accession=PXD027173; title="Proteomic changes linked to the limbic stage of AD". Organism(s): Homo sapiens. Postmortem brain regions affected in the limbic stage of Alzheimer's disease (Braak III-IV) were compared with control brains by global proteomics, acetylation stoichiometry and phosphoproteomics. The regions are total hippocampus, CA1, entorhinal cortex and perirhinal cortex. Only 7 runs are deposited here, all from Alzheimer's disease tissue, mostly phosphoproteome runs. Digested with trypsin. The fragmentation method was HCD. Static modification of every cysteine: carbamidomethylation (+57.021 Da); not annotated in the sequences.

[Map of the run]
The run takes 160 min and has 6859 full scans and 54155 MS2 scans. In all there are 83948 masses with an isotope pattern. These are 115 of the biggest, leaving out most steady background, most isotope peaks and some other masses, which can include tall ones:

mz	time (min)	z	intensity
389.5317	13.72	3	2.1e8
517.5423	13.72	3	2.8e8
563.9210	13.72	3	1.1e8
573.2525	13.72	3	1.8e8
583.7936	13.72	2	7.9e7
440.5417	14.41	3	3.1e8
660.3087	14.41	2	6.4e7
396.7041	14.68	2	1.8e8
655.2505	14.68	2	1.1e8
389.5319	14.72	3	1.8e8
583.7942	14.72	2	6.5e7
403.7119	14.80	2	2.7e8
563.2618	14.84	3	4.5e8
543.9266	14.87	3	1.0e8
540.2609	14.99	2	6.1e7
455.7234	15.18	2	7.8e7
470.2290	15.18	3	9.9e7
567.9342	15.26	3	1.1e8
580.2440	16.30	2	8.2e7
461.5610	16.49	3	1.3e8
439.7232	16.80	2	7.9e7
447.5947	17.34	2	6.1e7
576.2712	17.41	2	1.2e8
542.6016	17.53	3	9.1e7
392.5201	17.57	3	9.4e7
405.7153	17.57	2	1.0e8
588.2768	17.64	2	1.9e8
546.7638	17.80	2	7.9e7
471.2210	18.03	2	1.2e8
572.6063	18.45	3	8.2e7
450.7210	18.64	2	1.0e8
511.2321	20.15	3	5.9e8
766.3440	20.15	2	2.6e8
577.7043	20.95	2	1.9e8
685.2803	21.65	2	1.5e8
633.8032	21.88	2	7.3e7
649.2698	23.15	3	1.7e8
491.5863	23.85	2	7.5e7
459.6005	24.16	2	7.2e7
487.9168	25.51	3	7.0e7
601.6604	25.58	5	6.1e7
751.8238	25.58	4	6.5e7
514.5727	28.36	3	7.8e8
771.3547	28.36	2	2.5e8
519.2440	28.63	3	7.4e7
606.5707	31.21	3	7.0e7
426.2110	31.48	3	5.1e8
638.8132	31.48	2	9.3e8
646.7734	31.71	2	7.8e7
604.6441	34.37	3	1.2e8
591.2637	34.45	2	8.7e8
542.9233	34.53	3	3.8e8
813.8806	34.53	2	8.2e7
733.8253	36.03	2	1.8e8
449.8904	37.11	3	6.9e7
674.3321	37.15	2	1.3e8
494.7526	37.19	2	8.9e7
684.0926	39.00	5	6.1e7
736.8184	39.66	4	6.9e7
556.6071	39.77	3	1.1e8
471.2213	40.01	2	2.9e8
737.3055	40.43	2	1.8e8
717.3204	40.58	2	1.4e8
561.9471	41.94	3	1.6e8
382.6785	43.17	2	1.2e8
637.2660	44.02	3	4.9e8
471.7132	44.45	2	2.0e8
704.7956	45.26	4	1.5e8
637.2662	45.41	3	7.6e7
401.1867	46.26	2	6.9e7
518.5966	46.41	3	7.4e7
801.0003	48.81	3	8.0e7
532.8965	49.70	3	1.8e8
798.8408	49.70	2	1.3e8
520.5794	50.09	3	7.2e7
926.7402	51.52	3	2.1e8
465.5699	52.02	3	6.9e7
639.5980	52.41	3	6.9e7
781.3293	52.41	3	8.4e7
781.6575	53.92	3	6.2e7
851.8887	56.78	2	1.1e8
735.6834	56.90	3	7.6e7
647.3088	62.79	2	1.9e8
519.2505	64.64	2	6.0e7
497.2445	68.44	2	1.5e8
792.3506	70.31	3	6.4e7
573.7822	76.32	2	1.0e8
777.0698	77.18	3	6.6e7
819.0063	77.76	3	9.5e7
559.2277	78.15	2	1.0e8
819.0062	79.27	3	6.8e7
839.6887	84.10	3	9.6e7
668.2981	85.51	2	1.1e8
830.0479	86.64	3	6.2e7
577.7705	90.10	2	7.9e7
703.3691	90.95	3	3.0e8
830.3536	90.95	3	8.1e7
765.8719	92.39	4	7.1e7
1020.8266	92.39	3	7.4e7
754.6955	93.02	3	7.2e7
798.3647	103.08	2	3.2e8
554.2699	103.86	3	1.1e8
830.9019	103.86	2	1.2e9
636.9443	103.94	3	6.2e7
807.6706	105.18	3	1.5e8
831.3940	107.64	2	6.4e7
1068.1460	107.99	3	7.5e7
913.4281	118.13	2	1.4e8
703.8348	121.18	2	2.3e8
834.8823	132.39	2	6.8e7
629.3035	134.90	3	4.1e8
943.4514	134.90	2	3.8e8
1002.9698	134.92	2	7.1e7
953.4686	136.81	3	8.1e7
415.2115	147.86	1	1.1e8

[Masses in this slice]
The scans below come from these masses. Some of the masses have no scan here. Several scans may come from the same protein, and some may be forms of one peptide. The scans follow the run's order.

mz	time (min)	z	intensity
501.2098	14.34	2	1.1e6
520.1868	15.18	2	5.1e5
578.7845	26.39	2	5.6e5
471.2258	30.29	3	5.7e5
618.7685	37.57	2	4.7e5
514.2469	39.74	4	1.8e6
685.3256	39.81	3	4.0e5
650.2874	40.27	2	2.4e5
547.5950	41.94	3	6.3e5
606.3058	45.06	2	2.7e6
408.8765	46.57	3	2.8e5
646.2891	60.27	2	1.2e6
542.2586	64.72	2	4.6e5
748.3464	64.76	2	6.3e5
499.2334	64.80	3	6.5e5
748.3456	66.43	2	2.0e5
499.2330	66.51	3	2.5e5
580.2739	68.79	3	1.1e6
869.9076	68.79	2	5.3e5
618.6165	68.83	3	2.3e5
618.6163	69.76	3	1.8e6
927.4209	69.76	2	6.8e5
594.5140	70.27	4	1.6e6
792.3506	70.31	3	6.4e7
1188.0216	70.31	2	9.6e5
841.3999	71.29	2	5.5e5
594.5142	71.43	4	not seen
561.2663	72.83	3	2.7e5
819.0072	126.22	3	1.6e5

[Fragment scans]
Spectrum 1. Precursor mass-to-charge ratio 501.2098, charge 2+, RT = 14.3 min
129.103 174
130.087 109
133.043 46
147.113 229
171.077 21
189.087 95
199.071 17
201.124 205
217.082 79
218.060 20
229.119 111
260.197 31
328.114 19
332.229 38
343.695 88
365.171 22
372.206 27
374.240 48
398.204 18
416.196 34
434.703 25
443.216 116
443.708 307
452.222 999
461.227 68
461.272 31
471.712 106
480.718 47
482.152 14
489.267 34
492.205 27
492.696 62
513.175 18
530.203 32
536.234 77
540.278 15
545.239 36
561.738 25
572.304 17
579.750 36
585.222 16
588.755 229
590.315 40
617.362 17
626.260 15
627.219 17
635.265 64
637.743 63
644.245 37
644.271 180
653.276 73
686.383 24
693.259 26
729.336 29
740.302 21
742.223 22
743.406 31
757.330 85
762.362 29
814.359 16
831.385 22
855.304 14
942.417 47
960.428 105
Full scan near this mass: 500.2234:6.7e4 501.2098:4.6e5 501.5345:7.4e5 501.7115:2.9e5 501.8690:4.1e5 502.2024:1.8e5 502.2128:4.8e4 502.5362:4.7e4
Assignments:
* 129.10 = y1-H2O
* 130.09 = y1-NH3
* 133.04 = a1
* 147.11 = y1
* 218.06 = b2
* 260.20 = y2
* 343.70 = y6-H3PO4(2+)
* 372.21 = y7-H3PO4(2+)
* 374.24 = y3
* 452.22 = parent-H3PO4(2+)
* 489.27 = y4
* 492.21 = parent-H2O(2+)
* 492.70 = parent-NH3(2+)
* 530.20 = b5-H3PO4
* 617.36 = y5
* 644.25 = b6-H3PO4
* 686.38 = y6-H3PO4
* 742.22 = b6
* 743.41 = y7-H3PO4
* 757.33 = b7-H3PO4
* 855.30 = b7
Best hit: CGS[+79.9663]KDNIK
Match confidence: 0.99
From: Microtubule-associated protein tau (MAPT, P10636) (or a close relative)

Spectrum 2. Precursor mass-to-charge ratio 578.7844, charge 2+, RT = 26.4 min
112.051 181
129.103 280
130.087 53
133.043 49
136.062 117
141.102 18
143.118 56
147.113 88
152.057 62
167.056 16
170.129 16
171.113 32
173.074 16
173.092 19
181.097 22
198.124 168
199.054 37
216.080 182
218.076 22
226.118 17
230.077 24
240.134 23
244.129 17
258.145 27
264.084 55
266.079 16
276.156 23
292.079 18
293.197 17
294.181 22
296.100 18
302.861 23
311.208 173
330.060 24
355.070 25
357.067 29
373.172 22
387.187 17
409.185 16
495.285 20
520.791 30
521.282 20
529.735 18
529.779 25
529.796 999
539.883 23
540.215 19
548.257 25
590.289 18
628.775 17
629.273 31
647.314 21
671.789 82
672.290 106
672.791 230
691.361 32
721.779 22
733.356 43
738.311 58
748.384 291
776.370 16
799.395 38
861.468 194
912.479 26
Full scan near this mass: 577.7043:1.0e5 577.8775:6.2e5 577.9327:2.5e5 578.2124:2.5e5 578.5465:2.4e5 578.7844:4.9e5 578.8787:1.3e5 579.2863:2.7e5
Assignments:
* 129.10 = y1-H2O
* 130.09 = y1-NH3
* 143.12 = IG-CO internal
* 147.11 = y1
* 171.11 = IG internal
* 198.12 = b2-H3PO4
* 240.13 = IGS-H2O internal
* 258.15 = IGS internal
* 296.10 = b2
* 311.21 = b3-H3PO4
* 409.19 = b3
* 495.29 = y9(2+)
* 529.80 = parent-H3PO4(2+)
* 691.36 = y6
* 748.38 = y7
* 799.40 = b8-H3PO4
* 861.47 = y8
* 912.48 = b9-H3PO4
Best hit: S[+79.9663]KIGSTENLK
Match confidence: 0.99
From: Microtubule-associated protein tau (MAPT, P10636)

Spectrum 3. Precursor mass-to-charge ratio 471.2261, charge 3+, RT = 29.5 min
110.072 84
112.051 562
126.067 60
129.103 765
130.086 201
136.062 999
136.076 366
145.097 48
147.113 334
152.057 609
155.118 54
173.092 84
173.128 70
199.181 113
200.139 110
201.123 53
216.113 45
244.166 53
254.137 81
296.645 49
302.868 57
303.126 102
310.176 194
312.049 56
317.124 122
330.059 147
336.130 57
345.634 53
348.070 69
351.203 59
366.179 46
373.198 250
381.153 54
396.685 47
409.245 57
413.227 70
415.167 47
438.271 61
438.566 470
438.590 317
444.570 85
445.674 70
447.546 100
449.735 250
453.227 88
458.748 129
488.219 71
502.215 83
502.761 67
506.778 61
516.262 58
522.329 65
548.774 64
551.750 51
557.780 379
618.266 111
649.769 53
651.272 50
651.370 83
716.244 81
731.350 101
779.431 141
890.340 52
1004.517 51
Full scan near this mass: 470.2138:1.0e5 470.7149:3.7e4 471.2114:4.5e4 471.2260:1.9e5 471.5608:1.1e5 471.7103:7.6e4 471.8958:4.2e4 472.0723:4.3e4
Assignments:
* 110.07 = Imm-H
* 129.10 = y1-H2O
* 130.09 = y1-NH3
* 136.08 = Imm-Y
* 147.11 = y1
* 200.14 = b2
* 296.65 = b6-H3PO4(2+)
* 310.18 = y2
* 317.12 = b5(2+)
* 345.63 = b6(2+)
* 381.15 = b3
* 396.69 = b8-H3PO4(2+)
* 409.25 = y3
* 438.57 = parent-H3PO4(3+)
* 445.67 = b8(2+)
* 447.55 = y11(3+)
* 453.23 = b9-H3PO4(2+)
* 458.75 = y8(2+)
* 502.22 = b9(2+)
* 502.76 = b10-H3PO4(2+)
* 516.26 = y9(2+)
* 522.33 = y4
* 551.75 = b10(2+)
* 557.78 = y10-H3PO4(2+)
* 651.37 = y5
* 779.43 = y7
* 890.34 = b8
* 1004.52 = b10-H3PO4
Best hit: AKT[+79.9663]DHGAEIVYK
Match confidence: 0.99
From: Microtubule-associated protein tau (MAPT, P10636)

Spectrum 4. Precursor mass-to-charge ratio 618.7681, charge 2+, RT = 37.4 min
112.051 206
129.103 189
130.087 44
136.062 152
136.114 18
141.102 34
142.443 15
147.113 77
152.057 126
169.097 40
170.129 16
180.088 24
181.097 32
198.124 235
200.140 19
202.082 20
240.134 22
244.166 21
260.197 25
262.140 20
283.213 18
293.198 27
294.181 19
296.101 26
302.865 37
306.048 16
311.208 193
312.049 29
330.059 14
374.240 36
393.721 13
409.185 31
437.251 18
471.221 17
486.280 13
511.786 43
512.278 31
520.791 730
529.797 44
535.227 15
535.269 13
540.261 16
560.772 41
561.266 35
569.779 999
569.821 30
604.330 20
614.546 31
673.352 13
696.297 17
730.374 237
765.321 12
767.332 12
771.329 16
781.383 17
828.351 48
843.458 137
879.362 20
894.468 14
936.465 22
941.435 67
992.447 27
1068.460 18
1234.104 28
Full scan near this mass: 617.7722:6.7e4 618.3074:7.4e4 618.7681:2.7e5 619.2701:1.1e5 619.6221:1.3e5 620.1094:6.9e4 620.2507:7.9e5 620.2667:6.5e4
Relative to scan 2, the neutral mass is about 79.97 Da heavier. Recurring here: scan 2's b2, b3 and y1. Moved by the same mass, divided by the ion's charge: scan 2's y6 to 771.33, y7 to 828.35, y8 to 941.44, y9(2+) to 535.27.
Assignments:
* 129.10 = y1-H2O
* 130.09 = y1-NH3
* 147.11 = y1
* 198.12 = b2-H3PO4
* 260.20 = y2
* 296.10 = b2
* 311.21 = b3-H3PO4
* 374.24 = y3
* 409.19 = b3
* 471.22 = y8(2+)
* 486.28 = y9-H3PO4(2+)
* 535.23 = b5-H3PO4
* 535.27 = y9(2+)
* 569.78 = parent-H3PO4(2+)
* 604.33 = y5
* 673.35 = y6-H3PO4
* 730.37 = y7-H3PO4
* 765.32 = b7-H3PO4
* 771.33 = y6
* 828.35 = y7
* 843.46 = y8-H3PO4
* 879.36 = b8-H3PO4
* 941.44 = y8
* 992.45 = b9-H3PO4
Best hit: S[+79.9663]KIGS[+79.9663]TENLK
Match confidence: 0.98
From: Microtubule-associated protein tau (MAPT, P10636)

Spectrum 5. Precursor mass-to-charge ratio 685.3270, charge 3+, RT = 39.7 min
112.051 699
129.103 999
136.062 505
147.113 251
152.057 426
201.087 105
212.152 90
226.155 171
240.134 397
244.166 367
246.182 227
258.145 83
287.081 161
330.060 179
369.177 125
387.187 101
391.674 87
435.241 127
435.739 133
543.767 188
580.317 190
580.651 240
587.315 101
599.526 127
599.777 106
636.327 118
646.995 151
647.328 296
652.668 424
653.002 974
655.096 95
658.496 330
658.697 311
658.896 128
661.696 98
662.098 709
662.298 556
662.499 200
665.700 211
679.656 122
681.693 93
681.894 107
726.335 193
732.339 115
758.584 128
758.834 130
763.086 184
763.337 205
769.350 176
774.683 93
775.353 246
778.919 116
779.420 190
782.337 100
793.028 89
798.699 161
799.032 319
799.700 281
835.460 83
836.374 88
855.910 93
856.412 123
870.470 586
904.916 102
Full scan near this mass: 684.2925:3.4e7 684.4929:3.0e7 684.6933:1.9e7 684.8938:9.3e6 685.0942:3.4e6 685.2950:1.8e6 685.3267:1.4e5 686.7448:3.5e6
Assignments:
* 129.10 = y1-H2O
* 147.11 = y1
* 246.18 = y2
* 287.08 = b3-H3PO4
* 435.74 = y9(2+)
* 543.77 = b10-H3PO4(2+)
* 652.67 = parent-H3PO4(3+)
* 653.00 = parent-H3PO4(3+) 13C
* 679.66 = parent-NH3(3+)
* 778.92 = y15(2+)
* 779.42 = y15(2+) 13C
* 782.34 = b15-NH3(2+)
* 835.46 = y16(2+)
* 855.91 = b17-H3PO4(2+)
* 856.41 = b17-H3PO4(2+) 13C
* 870.47 = y9
Best hit: CGS[+79.9663]LGNIHHKPGGGQVEVK
Match confidence: 0.90
From: Microtubule-associated protein tau (MAPT, P10636)

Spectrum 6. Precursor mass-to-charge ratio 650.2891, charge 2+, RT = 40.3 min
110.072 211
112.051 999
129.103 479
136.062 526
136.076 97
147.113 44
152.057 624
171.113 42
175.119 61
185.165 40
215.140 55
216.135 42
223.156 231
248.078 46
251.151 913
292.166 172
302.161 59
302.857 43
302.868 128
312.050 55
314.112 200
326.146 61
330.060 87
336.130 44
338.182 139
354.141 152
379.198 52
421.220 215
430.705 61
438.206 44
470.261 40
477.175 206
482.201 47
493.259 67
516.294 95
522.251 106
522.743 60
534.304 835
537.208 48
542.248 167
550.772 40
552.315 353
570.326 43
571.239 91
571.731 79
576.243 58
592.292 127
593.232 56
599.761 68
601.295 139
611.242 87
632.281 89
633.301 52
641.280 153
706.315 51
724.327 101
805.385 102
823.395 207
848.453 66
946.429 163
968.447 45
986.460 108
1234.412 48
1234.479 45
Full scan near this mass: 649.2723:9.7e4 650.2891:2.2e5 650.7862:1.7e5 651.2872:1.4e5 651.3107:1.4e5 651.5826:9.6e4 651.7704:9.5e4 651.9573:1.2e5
Assignments:
* 110.07 = Imm-H
* 136.08 = Imm-Y
* 216.14 = y2-H3PO4
* 314.11 = y2
* 326.15 = a3
* 336.13 = b3-H2O
* 354.14 = b3
* 379.20 = y3-H3PO4
* 477.18 = y3
* 482.20 = b5
* 493.26 = y9-H3PO4(2+)
* 542.25 = y9(2+)
* 550.77 = y10-H3PO4(2+)
* 576.24 = y4
* 593.23 = b6-H2O
* 599.76 = y10(2+)
* 601.30 = parent-H3PO4(2+)
* 611.24 = b6
* 641.28 = parent-H2O(2+)
* 706.32 = b7-H2O
* 724.33 = b7
* 805.39 = b8-H2O
* 823.40 = b8
* 848.45 = y8-H3PO4
* 946.43 = y8
* 968.45 = b9-H2O
* 986.46 = b9
Best hit: TDHGAEIVYKS[+79.9663]
Match confidence: 0.90
From: Microtubule-associated protein tau (MAPT, P10636)

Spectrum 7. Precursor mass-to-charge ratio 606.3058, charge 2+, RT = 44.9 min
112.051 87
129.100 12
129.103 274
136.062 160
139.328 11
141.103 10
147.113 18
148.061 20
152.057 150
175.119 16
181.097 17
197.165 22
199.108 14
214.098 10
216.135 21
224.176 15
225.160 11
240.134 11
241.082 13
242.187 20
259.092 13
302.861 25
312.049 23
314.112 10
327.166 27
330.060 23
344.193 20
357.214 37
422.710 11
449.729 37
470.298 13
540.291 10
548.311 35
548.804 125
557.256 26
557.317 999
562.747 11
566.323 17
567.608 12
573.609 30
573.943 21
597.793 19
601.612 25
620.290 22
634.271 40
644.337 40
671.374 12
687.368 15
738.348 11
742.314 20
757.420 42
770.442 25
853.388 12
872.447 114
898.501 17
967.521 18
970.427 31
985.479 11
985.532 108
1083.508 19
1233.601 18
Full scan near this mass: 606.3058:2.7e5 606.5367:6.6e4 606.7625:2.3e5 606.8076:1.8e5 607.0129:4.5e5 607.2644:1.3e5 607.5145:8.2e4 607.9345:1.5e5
Assignments:
* 129.10 = y1-H2O
* 147.11 = y1
* 216.14 = y2-H3PO4
* 224.18 = b2-H2O
* 225.16 = b2-NH3
* 242.19 = b2
* 314.11 = y2
* 344.19 = y3-H3PO4
* 357.21 = b3
* 470.30 = b4
* 557.32 = parent-H3PO4(2+)
* 597.79 = parent-NH3(2+)
* 644.34 = y6-H3PO4
* 671.37 = b6
* 742.31 = y6
* 757.42 = y7-H3PO4
* 770.44 = b7
* 872.45 = y8-H3PO4
* 898.50 = b8
* 967.52 = b9-H3PO4
* 970.43 = y8
* 985.53 = y9-H3PO4
* 1083.51 = y9
Best hit: KLDLSNVQS[+79.9663]K
Match confidence: 0.99
From: Microtubule-associated protein tau (MAPT, P10636)

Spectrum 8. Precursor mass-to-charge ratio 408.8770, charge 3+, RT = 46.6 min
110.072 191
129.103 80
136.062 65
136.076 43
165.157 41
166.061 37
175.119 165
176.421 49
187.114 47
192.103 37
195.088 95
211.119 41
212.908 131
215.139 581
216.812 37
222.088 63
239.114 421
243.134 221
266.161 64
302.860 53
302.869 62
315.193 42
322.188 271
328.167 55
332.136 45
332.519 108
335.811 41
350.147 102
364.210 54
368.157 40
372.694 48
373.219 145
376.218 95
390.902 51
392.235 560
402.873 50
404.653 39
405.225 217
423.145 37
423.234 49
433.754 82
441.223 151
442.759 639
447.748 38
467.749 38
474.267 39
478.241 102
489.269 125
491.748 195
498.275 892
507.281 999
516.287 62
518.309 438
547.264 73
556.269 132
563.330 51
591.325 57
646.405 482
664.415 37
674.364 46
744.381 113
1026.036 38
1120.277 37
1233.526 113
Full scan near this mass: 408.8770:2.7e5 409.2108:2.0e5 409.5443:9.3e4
Assignments:
* 110.07 = Imm-H
* 175.12 = y1
* 211.12 = TH-CO internal
* 215.14 = a2
* 239.11 = TH internal
* 243.13 = b2
* 266.16 = HK internal
* 322.19 = y2
* 328.17 = y7(3+)
* 350.15 = ETH-H2O internal
* 368.16 = ETH internal
* 372.69 = y5(2+)
* 376.22 = parent-H3PO4(3+)
* 392.24 = y6-H3PO4(2+)
* 402.87 = parent-H2O(3+)
* 405.23 = y3-H3PO4
* 441.22 = y6(2+)
* 442.76 = y7-H3PO4(2+)
* 491.75 = y7(2+)
* 507.28 = y8-H3PO4(2+)
* 518.31 = y4-H3PO4
* 547.26 = y8-H2O(2+)
* 556.27 = y8(2+)
* 591.33 = b5-H2O
* 646.41 = y5-H3PO4
* 744.38 = y5
Best hit: IETHKLT[+79.9663]FR
Match confidence: 0.99
From: Microtubule-associated protein tau (MAPT, P10636)

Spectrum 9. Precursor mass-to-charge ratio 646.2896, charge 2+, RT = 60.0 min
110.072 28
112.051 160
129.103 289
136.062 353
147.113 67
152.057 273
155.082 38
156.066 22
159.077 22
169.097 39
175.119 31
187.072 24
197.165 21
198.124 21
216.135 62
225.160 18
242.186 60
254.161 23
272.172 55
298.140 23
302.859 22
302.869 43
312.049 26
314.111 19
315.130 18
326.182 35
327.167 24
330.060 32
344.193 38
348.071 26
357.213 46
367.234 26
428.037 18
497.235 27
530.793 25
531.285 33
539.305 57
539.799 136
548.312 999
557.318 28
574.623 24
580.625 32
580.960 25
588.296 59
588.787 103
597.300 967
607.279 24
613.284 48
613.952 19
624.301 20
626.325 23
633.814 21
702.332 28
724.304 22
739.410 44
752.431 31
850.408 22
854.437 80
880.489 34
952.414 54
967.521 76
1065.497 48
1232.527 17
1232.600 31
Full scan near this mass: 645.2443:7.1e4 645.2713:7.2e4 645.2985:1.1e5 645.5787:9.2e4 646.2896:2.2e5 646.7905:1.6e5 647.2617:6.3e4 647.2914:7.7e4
Against scan 7, the neutral mass is about 79.97 Da heavier. Recurring here: scan 7's b2, b3, y1 and y2. Moved by the same mass: that scan's b7 to 850.41.
Assignments:
* 129.10 = y1-H2O
* 147.11 = y1
* 216.14 = y2-H3PO4
* 225.16 = b2-NH3
* 242.19 = b2
* 314.11 = y2
* 344.19 = y3-H3PO4
* 357.21 = b3
* 597.30 = parent-H3PO4(2+)
* 724.30 = y6-H3PO4
* 752.43 = b7-H3PO4
* 850.41 = b7
* 880.49 = b8-H3PO4
* 952.41 = y8-H3PO4
* 1065.50 = y9-H3PO4
Best hit: KLDLS[+79.9663]NVQS[+79.9663]K
Match confidence: 0.99
From: Microtubule-associated protein tau (MAPT, P10636)

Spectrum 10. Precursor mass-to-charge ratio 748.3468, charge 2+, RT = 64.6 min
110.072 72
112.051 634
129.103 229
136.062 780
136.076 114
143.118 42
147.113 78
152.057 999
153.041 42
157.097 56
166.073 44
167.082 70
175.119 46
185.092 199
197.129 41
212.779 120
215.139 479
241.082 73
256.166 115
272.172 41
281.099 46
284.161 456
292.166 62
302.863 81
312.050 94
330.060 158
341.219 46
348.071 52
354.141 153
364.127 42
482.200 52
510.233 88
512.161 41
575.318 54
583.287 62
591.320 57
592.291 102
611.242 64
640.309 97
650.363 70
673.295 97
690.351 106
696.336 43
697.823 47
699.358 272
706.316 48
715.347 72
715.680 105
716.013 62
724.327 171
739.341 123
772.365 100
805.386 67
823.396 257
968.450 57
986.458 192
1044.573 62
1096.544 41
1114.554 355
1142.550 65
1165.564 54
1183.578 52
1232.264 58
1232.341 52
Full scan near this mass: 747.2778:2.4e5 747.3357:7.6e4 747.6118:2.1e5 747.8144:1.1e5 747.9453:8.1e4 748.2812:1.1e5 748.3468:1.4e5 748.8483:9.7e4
Relative to scan 6, this peptide measures about 196.12 Da heavier. The peaks in common include that scan's b3, b5, b6, b7, b8 and b9. Moved by the same mass, divided by the ion's charge: that scan's y2 to 510.23 (y4 here), y3 to 673.30 (y5 here), y4 to 772.37 (y6 here), y8 to 1142.55 (y10 here), y9(2+) to 640.31 (y11(2+) here).
Assignments:
* 110.07 = Imm-H
* 136.08 = Imm-Y
* 197.13 = y2-H2O
* 215.14 = y2
* 284.16 = y3-H3PO4
* 292.17 = YK internal
* 354.14 = b3
* 364.13 = y3-H2O
* 482.20 = b5
* 510.23 = y4
* 575.32 = y5-H3PO4
* 591.32 = y11-H3PO4(2+)
* 592.29 = b11-H3PO4(2+)
* 611.24 = b6
* 640.31 = y11(2+)
* 673.30 = y5
* 696.34 = a7
* 697.82 = y12(2+)
* 699.36 = parent-H3PO4(2+)
* 706.32 = b7-H2O
* 724.33 = b7
* 739.34 = parent-H2O(2+)
* 772.37 = y6
* 805.39 = b8-H2O
* 823.40 = b8
* 968.45 = b9-H2O
* 986.46 = b9
* 1044.57 = y10-H3PO4
* 1096.54 = b10-H2O
* 1114.55 = b10
* 1142.55 = y10
* 1183.58 = b11-H3PO4
Best hit: TDHGAEIVYKS[+79.9663]PV
Match confidence: 0.99
From: Microtubule-associated protein tau (MAPT, P10636)

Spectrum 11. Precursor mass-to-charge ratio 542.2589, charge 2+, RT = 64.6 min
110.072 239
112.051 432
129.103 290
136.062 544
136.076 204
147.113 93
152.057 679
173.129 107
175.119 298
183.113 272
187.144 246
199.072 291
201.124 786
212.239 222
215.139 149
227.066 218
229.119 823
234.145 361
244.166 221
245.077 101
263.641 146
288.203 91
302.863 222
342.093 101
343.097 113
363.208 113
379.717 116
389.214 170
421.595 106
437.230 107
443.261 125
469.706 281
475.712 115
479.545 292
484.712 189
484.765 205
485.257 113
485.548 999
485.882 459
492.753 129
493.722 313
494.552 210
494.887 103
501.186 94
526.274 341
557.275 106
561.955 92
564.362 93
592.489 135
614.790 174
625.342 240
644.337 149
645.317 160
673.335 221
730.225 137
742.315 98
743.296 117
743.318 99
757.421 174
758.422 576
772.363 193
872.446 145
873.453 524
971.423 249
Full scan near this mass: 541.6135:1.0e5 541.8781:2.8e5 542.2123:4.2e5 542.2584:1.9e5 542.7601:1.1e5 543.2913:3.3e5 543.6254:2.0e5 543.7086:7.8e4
Compared with scan 7, the neutral mass is about 128.09 Da lighter. Recurring here: that scan's y1 and y6. Shifted by that mass: scan 7's b3 to 229.12 (b2 here).
Assignments:
* 129.10 = y1-H2O
* 147.11 = y1
* 201.12 = a2
* 229.12 = b2
* 443.26 = y4-H3PO4
* 644.34 = y6-H3PO4
* 742.32 = y6
* 757.42 = y7-H3PO4
* 872.45 = y8-H3PO4
Best hit: LDLSNVQS[+79.9663]K
Match confidence: 0.75
Other contenders: LDLS[+79.9663]NVQSK - 0.25
Same sequence; the site is what is uncertain.
From: Microtubule-associated protein tau (MAPT, P10636)

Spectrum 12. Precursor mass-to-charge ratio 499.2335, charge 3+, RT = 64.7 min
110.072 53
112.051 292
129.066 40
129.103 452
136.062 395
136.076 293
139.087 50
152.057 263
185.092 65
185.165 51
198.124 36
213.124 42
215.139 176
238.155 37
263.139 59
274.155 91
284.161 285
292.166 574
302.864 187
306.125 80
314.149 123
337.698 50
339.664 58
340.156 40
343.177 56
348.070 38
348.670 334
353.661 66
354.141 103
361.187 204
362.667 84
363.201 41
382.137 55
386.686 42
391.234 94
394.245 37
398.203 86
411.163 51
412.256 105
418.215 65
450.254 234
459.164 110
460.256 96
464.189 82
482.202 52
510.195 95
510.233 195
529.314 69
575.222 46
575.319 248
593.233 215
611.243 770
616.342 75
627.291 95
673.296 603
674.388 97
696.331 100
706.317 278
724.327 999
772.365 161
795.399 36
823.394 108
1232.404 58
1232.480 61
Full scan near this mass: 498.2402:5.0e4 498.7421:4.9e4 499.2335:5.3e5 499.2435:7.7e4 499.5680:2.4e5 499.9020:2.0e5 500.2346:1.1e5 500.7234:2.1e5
Same neutral mass as scan 10, in a different charge state and at about the same time. Recurring here: scan 10's b5, b6, b7, b8, y2, y4, y5 and y6.
Assignments:
* 110.07 = Imm-H
* 129.07 = GA internal
* 136.08 = Imm-Y
* 215.14 = y2
* 263.14 = VY internal
* 284.16 = y3-H3PO4
* 292.17 = YK internal
* 306.13 = b6(2+)
* 337.70 = y6-H3PO4(2+)
* 353.66 = b7-H2O(2+)
* 354.14 = b3
* 362.67 = b7(2+)
* 382.14 = y3
* 386.69 = y6(2+)
* 391.23 = VYK internal
* 411.16 = b4
* 412.26 = y4-H3PO4
* 459.16 = YKS[+79.9663] internal
* 464.19 = b5-H2O
* 482.20 = b5
* 510.23 = y4
* 575.32 = y5-H3PO4
* 593.23 = b6-H2O
* 611.24 = b6
* 673.30 = y5
* 674.39 = y6-H3PO4
* 696.33 = a7
* 706.32 = b7-H2O
* 724.33 = b7
* 772.37 = y6
* 795.40 = a8
* 823.39 = b8
Best hit: TDHGAEIVYKS[+79.9663]PV
Match confidence: 0.99
From: Microtubule-associated protein tau (MAPT, P10636)

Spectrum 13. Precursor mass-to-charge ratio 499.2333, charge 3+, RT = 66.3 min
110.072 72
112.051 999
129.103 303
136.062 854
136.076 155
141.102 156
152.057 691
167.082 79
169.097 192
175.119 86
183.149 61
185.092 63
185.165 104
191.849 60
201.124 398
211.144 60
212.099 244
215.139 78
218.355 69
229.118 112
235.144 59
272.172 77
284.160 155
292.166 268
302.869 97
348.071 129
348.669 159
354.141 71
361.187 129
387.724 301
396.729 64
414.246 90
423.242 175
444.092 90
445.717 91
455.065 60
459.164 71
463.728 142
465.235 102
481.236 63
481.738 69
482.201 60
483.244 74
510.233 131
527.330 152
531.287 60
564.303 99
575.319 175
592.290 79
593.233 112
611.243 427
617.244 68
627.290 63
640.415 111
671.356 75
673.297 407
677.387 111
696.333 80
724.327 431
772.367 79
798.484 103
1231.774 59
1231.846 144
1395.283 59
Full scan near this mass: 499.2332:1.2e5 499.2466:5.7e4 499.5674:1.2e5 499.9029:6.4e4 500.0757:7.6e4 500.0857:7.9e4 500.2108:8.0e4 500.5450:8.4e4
The same precursor as scan 12, but 2 min later. Recurring here: that scan's b3, b5, b6, b7, y2, y4, y5 and y6.
Assignments:
* 110.07 = Imm-H
* 136.08 = Imm-Y
* 215.14 = y2
* 284.16 = y3-H3PO4
* 354.14 = b3
* 459.16 = YKS[+79.9663] internal
* 482.20 = b5
* 510.23 = y4
* 575.32 = y5-H3PO4
* 592.29 = b11-H3PO4(2+)
* 593.23 = b6-H2O
* 611.24 = b6
* 673.30 = y5
* 696.33 = a7
* 724.33 = b7
* 772.37 = y6
Best hit: TDHGAEIVYKS[+79.9663]PV
Match confidence: 0.99
From: Microtubule-associated protein tau (MAPT, P10636)

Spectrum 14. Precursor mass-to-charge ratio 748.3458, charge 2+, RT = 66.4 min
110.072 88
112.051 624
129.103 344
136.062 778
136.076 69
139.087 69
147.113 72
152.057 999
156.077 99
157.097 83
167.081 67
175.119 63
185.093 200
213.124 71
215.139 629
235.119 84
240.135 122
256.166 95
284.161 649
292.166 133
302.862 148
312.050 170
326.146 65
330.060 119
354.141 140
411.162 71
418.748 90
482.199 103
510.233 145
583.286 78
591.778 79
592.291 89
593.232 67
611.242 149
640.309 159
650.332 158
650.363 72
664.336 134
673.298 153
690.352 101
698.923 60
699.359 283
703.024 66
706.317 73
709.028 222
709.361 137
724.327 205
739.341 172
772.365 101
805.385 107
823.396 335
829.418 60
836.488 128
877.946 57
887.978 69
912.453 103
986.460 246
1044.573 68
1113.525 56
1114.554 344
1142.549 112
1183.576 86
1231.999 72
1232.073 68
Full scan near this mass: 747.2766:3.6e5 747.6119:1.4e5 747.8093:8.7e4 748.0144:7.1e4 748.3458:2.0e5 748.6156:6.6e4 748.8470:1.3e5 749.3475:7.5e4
Same neutral mass as scan 13, in a different charge state and at about the same time. The peaks in common include that scan's b3, b5, b6, b7, y2, y4, y5 and y6.
Assignments:
* 110.07 = Imm-H
* 136.08 = Imm-Y
* 215.14 = y2
* 284.16 = y3-H3PO4
* 292.17 = YK internal
* 326.15 = a3
* 354.14 = b3
* 411.16 = b4
* 482.20 = b5
* 510.23 = y4
* 592.29 = b11-H3PO4(2+)
* 593.23 = b6-H2O
* 611.24 = b6
* 640.31 = y11(2+)
* 673.30 = y5
* 699.36 = parent-H3PO4(2+)
* 706.32 = b7-H2O
* 724.33 = b7
* 739.34 = parent-H2O(2+)
* 772.37 = y6
* 805.39 = b8-H2O
* 823.40 = b8
* 986.46 = b9
* 1044.57 = y10-H3PO4
* 1114.55 = b10
* 1142.55 = y10
* 1183.58 = b11-H3PO4
Best hit: TDHGAEIVYKS[+79.9663]PV
Match confidence: 0.99
From: Microtubule-associated protein tau (MAPT, P10636)

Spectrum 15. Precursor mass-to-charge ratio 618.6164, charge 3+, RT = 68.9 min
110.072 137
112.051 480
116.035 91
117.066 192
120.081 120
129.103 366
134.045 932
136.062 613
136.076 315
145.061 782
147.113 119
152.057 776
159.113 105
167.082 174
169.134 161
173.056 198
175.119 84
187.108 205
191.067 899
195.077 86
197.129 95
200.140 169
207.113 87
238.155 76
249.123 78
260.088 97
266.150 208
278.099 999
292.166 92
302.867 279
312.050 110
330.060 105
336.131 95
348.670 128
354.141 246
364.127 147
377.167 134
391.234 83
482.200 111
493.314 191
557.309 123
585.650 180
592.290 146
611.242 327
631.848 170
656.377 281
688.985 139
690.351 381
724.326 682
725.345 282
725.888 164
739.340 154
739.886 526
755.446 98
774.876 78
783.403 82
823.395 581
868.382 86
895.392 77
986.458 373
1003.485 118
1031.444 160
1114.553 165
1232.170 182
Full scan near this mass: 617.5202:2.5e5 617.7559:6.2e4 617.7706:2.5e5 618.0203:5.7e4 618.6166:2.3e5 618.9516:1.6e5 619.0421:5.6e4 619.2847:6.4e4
Against scan 10, this peptide measures about 358.15 Da heavier. Shared peaks include scan 10's b3, b5, b6, b7, b8, b9 and b10. Shifted by that mass: that scan's y4 to 868.38 (y8 here), y5 to 1031.44 (y9 here).
Assignments:
* 110.07 = Imm-H
* 116.04 = y1-H2O
* 117.07 = SG-CO internal
* 134.05 = y1
* 136.08 = Imm-Y
* 145.06 = SG internal
* 159.11 = VS-CO internal
* 169.13 = PV-CO internal
* 173.06 = y2-H2O
* 187.11 = VS internal
* 191.07 = y2
* 197.13 = PV internal
* 260.09 = y3-H2O
* 278.10 = y3
* 292.17 = YK internal
* 336.13 = b3-H2O
* 354.14 = b3
* 364.13 = S[+79.9663]PV internal
* 377.17 = y4
* 391.23 = VYK internal
* 482.20 = b5
* 592.29 = b11-H3PO4(2+)
* 611.24 = b6
* 690.35 = b13-H3PO4(2+)
* 724.33 = b7
* 739.34 = b13(2+)
* 739.89 = b14-H3PO4(2+)
* 783.40 = b15-H3PO4(2+)
* 823.40 = b8
* 868.38 = y8
* 986.46 = b9
* 1031.44 = y9
* 1114.55 = b10
Best hit: TDHGAEIVYKS[+79.9663]PVVSGD
Match confidence: 0.99
From: Microtubule-associated protein tau (MAPT, P10636)

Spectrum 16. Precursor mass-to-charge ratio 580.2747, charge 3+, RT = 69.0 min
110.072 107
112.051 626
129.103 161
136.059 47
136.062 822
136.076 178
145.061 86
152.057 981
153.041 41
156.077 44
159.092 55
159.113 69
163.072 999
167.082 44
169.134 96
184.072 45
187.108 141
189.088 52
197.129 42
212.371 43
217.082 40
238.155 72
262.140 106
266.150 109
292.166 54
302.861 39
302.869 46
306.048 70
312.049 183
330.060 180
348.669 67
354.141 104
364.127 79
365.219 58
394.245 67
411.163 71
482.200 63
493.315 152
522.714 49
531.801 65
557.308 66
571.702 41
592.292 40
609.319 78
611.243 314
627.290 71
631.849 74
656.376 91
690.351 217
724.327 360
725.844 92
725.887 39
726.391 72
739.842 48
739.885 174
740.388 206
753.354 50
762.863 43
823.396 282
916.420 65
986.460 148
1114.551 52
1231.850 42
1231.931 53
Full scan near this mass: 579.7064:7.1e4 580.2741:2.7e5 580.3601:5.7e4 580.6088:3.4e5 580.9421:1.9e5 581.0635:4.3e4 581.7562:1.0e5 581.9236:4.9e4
Compared with scan 15, the neutral mass is about 115.03 Da lighter. Shared peaks include that scan's b3, b5, b6, b7, b8, b9 and b10. Moved by the same mass: that scan's y3 to 163.07 (y2 here), y4 to 262.14 (y3 here), y8 to 753.35 (y7 here), y9 to 916.42 (y8 here).
Assignments:
* 110.07 = Imm-H
* 136.08 = Imm-Y
* 145.06 = y2-H2O
* 163.07 = y2
* 189.09 = a2
* 217.08 = b2
* 262.14 = y3
* 354.14 = b3
* 364.13 = S[+79.9663]PV internal
* 411.16 = b4
* 482.20 = b5
* 592.29 = b11-H3PO4(2+)
* 611.24 = b6
* 690.35 = b13-H3PO4(2+)
* 724.33 = b7
* 739.89 = b14-H3PO4(2+)
* 740.39 = b14-H3PO4(2+) 13C
* 753.35 = y7
* 823.40 = b8
* 916.42 = y8
* 986.46 = b9
* 1114.55 = b10
Best hit: TDHGAEIVYKS[+79.9663]PVVSG
Match confidence: 0.99
From: Microtubule-associated protein tau (MAPT, P10636)

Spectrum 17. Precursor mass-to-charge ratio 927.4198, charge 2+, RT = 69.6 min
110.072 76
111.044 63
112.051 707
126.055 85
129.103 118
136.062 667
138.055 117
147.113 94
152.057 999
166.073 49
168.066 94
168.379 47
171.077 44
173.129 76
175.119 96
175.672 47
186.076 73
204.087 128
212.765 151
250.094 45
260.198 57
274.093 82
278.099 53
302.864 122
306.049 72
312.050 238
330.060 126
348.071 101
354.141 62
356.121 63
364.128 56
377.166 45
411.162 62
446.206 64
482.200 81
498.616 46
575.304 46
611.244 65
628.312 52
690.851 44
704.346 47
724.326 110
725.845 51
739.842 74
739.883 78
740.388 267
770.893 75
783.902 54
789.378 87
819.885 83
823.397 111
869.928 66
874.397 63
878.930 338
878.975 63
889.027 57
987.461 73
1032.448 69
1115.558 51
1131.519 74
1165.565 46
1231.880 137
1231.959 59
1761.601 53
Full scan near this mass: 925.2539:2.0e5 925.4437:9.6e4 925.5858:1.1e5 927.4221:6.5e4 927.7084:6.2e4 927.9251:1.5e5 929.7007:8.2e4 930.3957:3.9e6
Same neutral mass as scan 15, at another charge. Shared peaks include that scan's b3, b5, b6, b7, b8, y3 and y4.
Assignments:
* 110.07 = Imm-H
* 278.10 = y3
* 354.14 = b3
* 377.17 = y4
* 411.16 = b4
* 482.20 = b5
* 611.24 = b6
* 724.33 = b7
* 739.88 = b14-H3PO4(2+)
* 823.40 = b8
Best hit: TDHGAEIVYKS[+79.9663]PVVSGD
Match confidence: 0.85
From: Microtubule-associated protein tau (MAPT, P10636)

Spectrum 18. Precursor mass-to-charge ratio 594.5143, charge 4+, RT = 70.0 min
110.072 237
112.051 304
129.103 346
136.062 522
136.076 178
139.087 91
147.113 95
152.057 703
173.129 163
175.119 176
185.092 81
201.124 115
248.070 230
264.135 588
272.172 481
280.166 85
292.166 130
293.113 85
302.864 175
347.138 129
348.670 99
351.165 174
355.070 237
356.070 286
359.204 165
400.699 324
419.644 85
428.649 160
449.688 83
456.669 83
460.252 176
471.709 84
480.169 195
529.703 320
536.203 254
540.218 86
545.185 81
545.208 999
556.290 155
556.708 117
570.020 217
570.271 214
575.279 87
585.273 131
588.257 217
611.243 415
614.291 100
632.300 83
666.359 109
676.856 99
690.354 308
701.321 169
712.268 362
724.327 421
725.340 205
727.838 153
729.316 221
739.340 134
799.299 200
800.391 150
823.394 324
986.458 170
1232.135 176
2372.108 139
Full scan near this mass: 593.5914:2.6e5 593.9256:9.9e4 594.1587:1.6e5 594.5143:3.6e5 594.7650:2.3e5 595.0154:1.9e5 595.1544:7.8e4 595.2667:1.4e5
Compared with scan 15, the neutral mass is about 521.20 Da heavier. Recurring here: scan 15's b6, b7, b8, b9 and b13(2+). Moved by the same mass: scan 15's y3 to 799.30 (y7 here).
Assignments:
* 110.07 = Imm-H
* 136.08 = Imm-Y
* 175.12 = y1
* 272.17 = y2
* 351.17 = y7-H3PO4(2+)
* 359.20 = y3
* 400.70 = y8-H3PO4(2+)
* 449.69 = y8(2+)
* 460.25 = y4
* 570.02 = parent-H3PO4(4+)
* 570.27 = parent-H3PO4(4+) 13C
* 575.28 = y5
* 611.24 = b6
* 614.29 = y6-H2O
* 632.30 = y6
* 690.35 = b13-H3PO4(2+)
* 701.32 = y7-H3PO4
* 724.33 = b7
* 727.84 = y13-H3PO4(2+)
* 739.34 = b13(2+)
* 799.30 = y7
* 800.39 = y8-H3PO4
* 823.39 = b8
* 986.46 = b9
Best hit: TDHGAEIVYKS[+79.9663]PVVS[+79.9663]GDTSPR
Match confidence: 0.98
From: Microtubule-associated protein tau (MAPT, P10636)

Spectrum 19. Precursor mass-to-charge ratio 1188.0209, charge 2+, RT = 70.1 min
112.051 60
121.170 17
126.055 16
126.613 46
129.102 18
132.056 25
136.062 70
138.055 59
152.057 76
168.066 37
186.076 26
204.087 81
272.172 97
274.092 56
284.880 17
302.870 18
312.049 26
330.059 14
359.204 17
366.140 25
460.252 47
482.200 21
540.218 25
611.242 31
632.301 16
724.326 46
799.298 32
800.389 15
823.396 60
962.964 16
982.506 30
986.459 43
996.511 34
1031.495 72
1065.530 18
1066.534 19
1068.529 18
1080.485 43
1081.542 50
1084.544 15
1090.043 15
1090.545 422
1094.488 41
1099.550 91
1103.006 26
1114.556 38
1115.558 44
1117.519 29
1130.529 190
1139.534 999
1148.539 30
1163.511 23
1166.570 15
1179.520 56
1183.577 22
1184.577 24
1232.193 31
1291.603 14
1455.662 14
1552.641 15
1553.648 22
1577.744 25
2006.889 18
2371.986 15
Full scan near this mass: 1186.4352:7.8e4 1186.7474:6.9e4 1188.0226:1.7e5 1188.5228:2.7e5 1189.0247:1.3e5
Same neutral mass as scan 18, in a different charge state and at about the same time. Shared peaks include that scan's b7, b8, b9, y2, y3, y4, y6 and y7.
Assignments:
* 272.17 = y2
* 359.20 = y3
* 460.25 = y4
* 482.20 = b5
* 611.24 = b6
* 632.30 = y6
* 724.33 = b7
* 799.30 = y7
* 800.39 = y8-H3PO4
* 823.40 = b8
* 986.46 = b9
* 996.51 = y10-H3PO4
* 1094.49 = y10
* 1114.56 = b10
* 1115.56 = b10 13C
* 1163.51 = y11-H3PO4
* 1183.58 = b11-H3PO4
* 1184.58 = b11-H3PO4 13C
* 1291.60 = y12-H3PO4
* 1552.64 = y13
* 1553.65 = y13 13C
Best hit: TDHGAEIVYKS[+79.9663]PVVS[+79.9663]GDTSPR
Match confidence: 0.98
From: Microtubule-associated protein tau (MAPT, P10636)

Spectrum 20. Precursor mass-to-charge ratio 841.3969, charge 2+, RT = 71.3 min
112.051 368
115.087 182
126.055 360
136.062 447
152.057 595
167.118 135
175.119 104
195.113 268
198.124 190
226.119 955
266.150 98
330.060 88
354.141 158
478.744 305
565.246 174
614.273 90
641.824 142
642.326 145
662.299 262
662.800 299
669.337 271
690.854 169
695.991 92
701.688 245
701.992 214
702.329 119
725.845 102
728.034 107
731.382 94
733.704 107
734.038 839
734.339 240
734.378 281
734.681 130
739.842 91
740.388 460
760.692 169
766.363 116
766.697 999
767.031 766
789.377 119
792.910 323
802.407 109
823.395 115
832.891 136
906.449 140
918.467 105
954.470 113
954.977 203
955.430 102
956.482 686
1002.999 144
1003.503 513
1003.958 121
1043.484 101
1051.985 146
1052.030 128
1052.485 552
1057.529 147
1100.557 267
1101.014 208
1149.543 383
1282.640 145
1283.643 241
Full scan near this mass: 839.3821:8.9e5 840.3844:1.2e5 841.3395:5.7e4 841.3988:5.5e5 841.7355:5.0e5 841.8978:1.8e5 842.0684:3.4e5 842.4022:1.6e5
Assignments: -
Best hit: unknown

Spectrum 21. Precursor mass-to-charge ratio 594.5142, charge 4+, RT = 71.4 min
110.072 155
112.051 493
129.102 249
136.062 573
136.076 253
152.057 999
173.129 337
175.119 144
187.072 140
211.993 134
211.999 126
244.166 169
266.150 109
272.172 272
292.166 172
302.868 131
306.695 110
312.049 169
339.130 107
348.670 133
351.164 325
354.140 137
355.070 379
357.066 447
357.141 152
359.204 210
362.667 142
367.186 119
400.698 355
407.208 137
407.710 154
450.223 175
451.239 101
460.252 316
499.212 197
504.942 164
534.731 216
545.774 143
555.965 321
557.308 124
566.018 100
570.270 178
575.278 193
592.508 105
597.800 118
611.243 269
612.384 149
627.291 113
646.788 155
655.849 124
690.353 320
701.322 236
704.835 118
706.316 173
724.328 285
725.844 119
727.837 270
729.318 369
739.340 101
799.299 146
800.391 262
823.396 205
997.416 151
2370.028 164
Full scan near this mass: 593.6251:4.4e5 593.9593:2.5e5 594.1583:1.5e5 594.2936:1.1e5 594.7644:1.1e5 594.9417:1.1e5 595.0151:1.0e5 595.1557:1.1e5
Same precursor as scan 18. Recurring here: scan 18's b8, b13(2+), y1, y2, y3, y4, y5 and y7.
Assignments:
* 110.07 = Imm-H
* 136.08 = Imm-Y
* 175.12 = y1
* 272.17 = y2
* 351.16 = y7-H3PO4(2+)
* 354.14 = b3
* 359.20 = y3
* 362.67 = b7(2+)
* 400.70 = y8-H3PO4(2+)
* 460.25 = y4
* 575.28 = y5
* 611.24 = b6
* 690.35 = b13-H3PO4(2+)
* 701.32 = y7-H3PO4
* 706.32 = b7-H2O
* 724.33 = b7
* 727.84 = y13-H3PO4(2+)
* 739.34 = b13(2+)
* 799.30 = y7
* 800.39 = y8-H3PO4
* 823.40 = b8
Best hit: TDHGAEIVYKS[+79.9663]PVVS[+79.9663]GDTSPR
Match confidence: 0.98
From: Microtubule-associated protein tau (MAPT, P10636)

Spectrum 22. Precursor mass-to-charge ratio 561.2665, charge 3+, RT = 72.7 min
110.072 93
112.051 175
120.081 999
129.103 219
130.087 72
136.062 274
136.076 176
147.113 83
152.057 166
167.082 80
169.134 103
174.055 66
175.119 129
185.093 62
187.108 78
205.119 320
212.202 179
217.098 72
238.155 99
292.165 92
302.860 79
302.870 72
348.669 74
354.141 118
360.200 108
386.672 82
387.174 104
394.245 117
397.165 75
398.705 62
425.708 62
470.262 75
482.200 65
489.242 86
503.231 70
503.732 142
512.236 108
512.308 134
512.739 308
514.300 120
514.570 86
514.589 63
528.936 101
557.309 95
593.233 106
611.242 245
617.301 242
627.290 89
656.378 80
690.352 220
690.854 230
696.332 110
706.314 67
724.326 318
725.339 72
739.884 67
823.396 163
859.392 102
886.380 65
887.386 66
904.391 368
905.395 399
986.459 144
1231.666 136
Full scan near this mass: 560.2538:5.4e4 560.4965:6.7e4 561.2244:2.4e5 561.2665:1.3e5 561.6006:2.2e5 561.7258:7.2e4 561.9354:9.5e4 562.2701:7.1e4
Relative to scan 16, the neutral mass is about 57.02 Da lighter. Shared peaks include that scan's b3, b5, b6, b7, b8 and b9. Moved by the same mass: scan 16's y3 to 205.12 (y2 here), y7 to 696.33 (y6 here), y8 to 859.39 (y7 here).
Assignments:
* 110.07 = Imm-H
* 136.08 = Imm-Y
* 187.11 = y2-H2O
* 205.12 = y2
* 348.67 = y6(2+)
* 354.14 = b3
* 470.26 = y5-H3PO4
* 482.20 = b5
* 489.24 = y13(3+)
* 593.23 = b6-H2O
* 611.24 = b6
* 690.35 = b13-H3PO4(2+)
* 690.85 = b13-H3PO4(2+) 13C
* 696.33 = y6
* 706.31 = b7-H2O
* 724.33 = b7
* 739.88 = b14-H3PO4(2+)
* 823.40 = b8
* 859.39 = y7
* 986.46 = b9
Best hit: TDHGAEIVYKS[+79.9663]PVVS
Match confidence: 0.99
From: Microtubule-associated protein tau (MAPT, P10636)

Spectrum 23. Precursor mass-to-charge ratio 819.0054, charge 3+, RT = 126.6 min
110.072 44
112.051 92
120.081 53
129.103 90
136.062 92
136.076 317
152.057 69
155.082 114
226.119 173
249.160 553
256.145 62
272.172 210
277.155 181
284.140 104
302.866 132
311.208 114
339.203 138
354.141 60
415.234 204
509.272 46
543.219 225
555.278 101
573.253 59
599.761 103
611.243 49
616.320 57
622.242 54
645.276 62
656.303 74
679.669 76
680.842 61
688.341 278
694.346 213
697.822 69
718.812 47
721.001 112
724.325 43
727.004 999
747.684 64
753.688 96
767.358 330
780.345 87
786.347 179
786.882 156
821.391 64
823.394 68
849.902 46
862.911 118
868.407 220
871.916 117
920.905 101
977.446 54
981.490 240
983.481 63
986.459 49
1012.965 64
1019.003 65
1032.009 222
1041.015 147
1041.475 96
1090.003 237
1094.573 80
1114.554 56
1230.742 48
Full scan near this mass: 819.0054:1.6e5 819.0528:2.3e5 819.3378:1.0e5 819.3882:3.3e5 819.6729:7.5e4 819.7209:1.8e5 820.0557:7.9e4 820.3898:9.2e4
Compared with scan 18, this peptide measures about 79.97 Da heavier. The peaks in common include that scan's b6, b7, b8, b9 and y2.
Assignments:
* 110.07 = Imm-H
* 136.08 = Imm-Y
* 272.17 = y2
* 354.14 = b3
* 611.24 = b6
* 622.24 = y11-H3PO4(2+)
* 724.33 = b7
* 786.35 = parent-H3PO4(3+)
* 823.39 = b8
* 986.46 = b9
* 1114.55 = b10
Best hit: TDHGAEIVYKS[+79.9663]PVVS[+79.9663]GDTS[+79.9663]PR
Match confidence: 0.60
Other contenders: TDHGAEIVYKS[+79.9663]PVVSGDT[+79.9663]S[+79.9663]PR - 0.05; TDHGAEIVYKSPVVS[+79.9663]GDT[+79.9663]S[+79.9663]PR - 0.05
Same sequence; the site is what is uncertain.
From: Microtubule-associated protein tau (MAPT, P10636), if the peptide is right

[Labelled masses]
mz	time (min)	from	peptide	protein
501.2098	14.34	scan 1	CGS[+79.9663]KDNIK	MAPT (or a close relative)
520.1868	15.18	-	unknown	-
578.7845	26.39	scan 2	S[+79.9663]KIGSTENLK	MAPT
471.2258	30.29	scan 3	AKT[+79.9663]DHGAEIVYK	MAPT
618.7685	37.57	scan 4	S[+79.9663]KIGS[+79.9663]TENLK	MAPT
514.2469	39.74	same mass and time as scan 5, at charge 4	CGS[+79.9663]LGNIHHKPGGGQVEVK	MAPT
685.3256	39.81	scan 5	CGS[+79.9663]LGNIHHKPGGGQVEVK	MAPT
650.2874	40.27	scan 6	TDHGAEIVYKS[+79.9663]	MAPT
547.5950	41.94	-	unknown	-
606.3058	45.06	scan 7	KLDLSNVQS[+79.9663]K	MAPT
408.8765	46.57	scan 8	IETHKLT[+79.9663]FR	MAPT
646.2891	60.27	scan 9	KLDLS[+79.9663]NVQS[+79.9663]K	MAPT
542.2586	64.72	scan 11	LDLSNVQS[+79.9663]K (site uncertain)	MAPT
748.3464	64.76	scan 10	TDHGAEIVYKS[+79.9663]PV	MAPT
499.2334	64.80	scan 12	TDHGAEIVYKS[+79.9663]PV	MAPT
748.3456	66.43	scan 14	TDHGAEIVYKS[+79.9663]PV	MAPT
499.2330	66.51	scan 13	TDHGAEIVYKS[+79.9663]PV	MAPT
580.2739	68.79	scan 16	TDHGAEIVYKS[+79.9663]PVVSG	MAPT
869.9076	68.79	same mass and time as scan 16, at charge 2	TDHGAEIVYKS[+79.9663]PVVSG	MAPT
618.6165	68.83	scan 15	TDHGAEIVYKS[+79.9663]PVVSGD	MAPT
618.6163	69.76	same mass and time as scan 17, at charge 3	TDHGAEIVYKS[+79.9663]PVVSGD	MAPT
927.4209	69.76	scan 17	TDHGAEIVYKS[+79.9663]PVVSGD	MAPT
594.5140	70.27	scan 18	TDHGAEIVYKS[+79.9663]PVVS[+79.9663]GDTSPR	MAPT
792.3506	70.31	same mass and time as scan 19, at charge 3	TDHGAEIVYKS[+79.9663]PVVS[+79.9663]GDTSPR	MAPT
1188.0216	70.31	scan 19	TDHGAEIVYKS[+79.9663]PVVS[+79.9663]GDTSPR	MAPT
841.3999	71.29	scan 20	unknown	-
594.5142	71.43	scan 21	TDHGAEIVYKS[+79.9663]PVVS[+79.9663]GDTSPR	MAPT
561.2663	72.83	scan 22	TDHGAEIVYKS[+79.9663]PVVS	MAPT
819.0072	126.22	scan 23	TDHGAEIVYKS[+79.9663]PVVS[+79.9663]GDTS[+79.9663]PR (uncertain)	MAPT, if the peptide is right

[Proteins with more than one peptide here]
- Scans 1, 2, 3, 4, 5, 6, 7, 8, 9, 10, 11, 12, 13, 14, 15, 16, 17, 18, 19, 21 and 22: 13 peptides of Microtubule-associated protein tau (MAPT, P10636). These scans cover residues 575-584, 598-615, 639-657, 688-696 and 701-723 of its 758 residues. 1 of the peptides could also come from a close relative. Scan 23 may belong here too.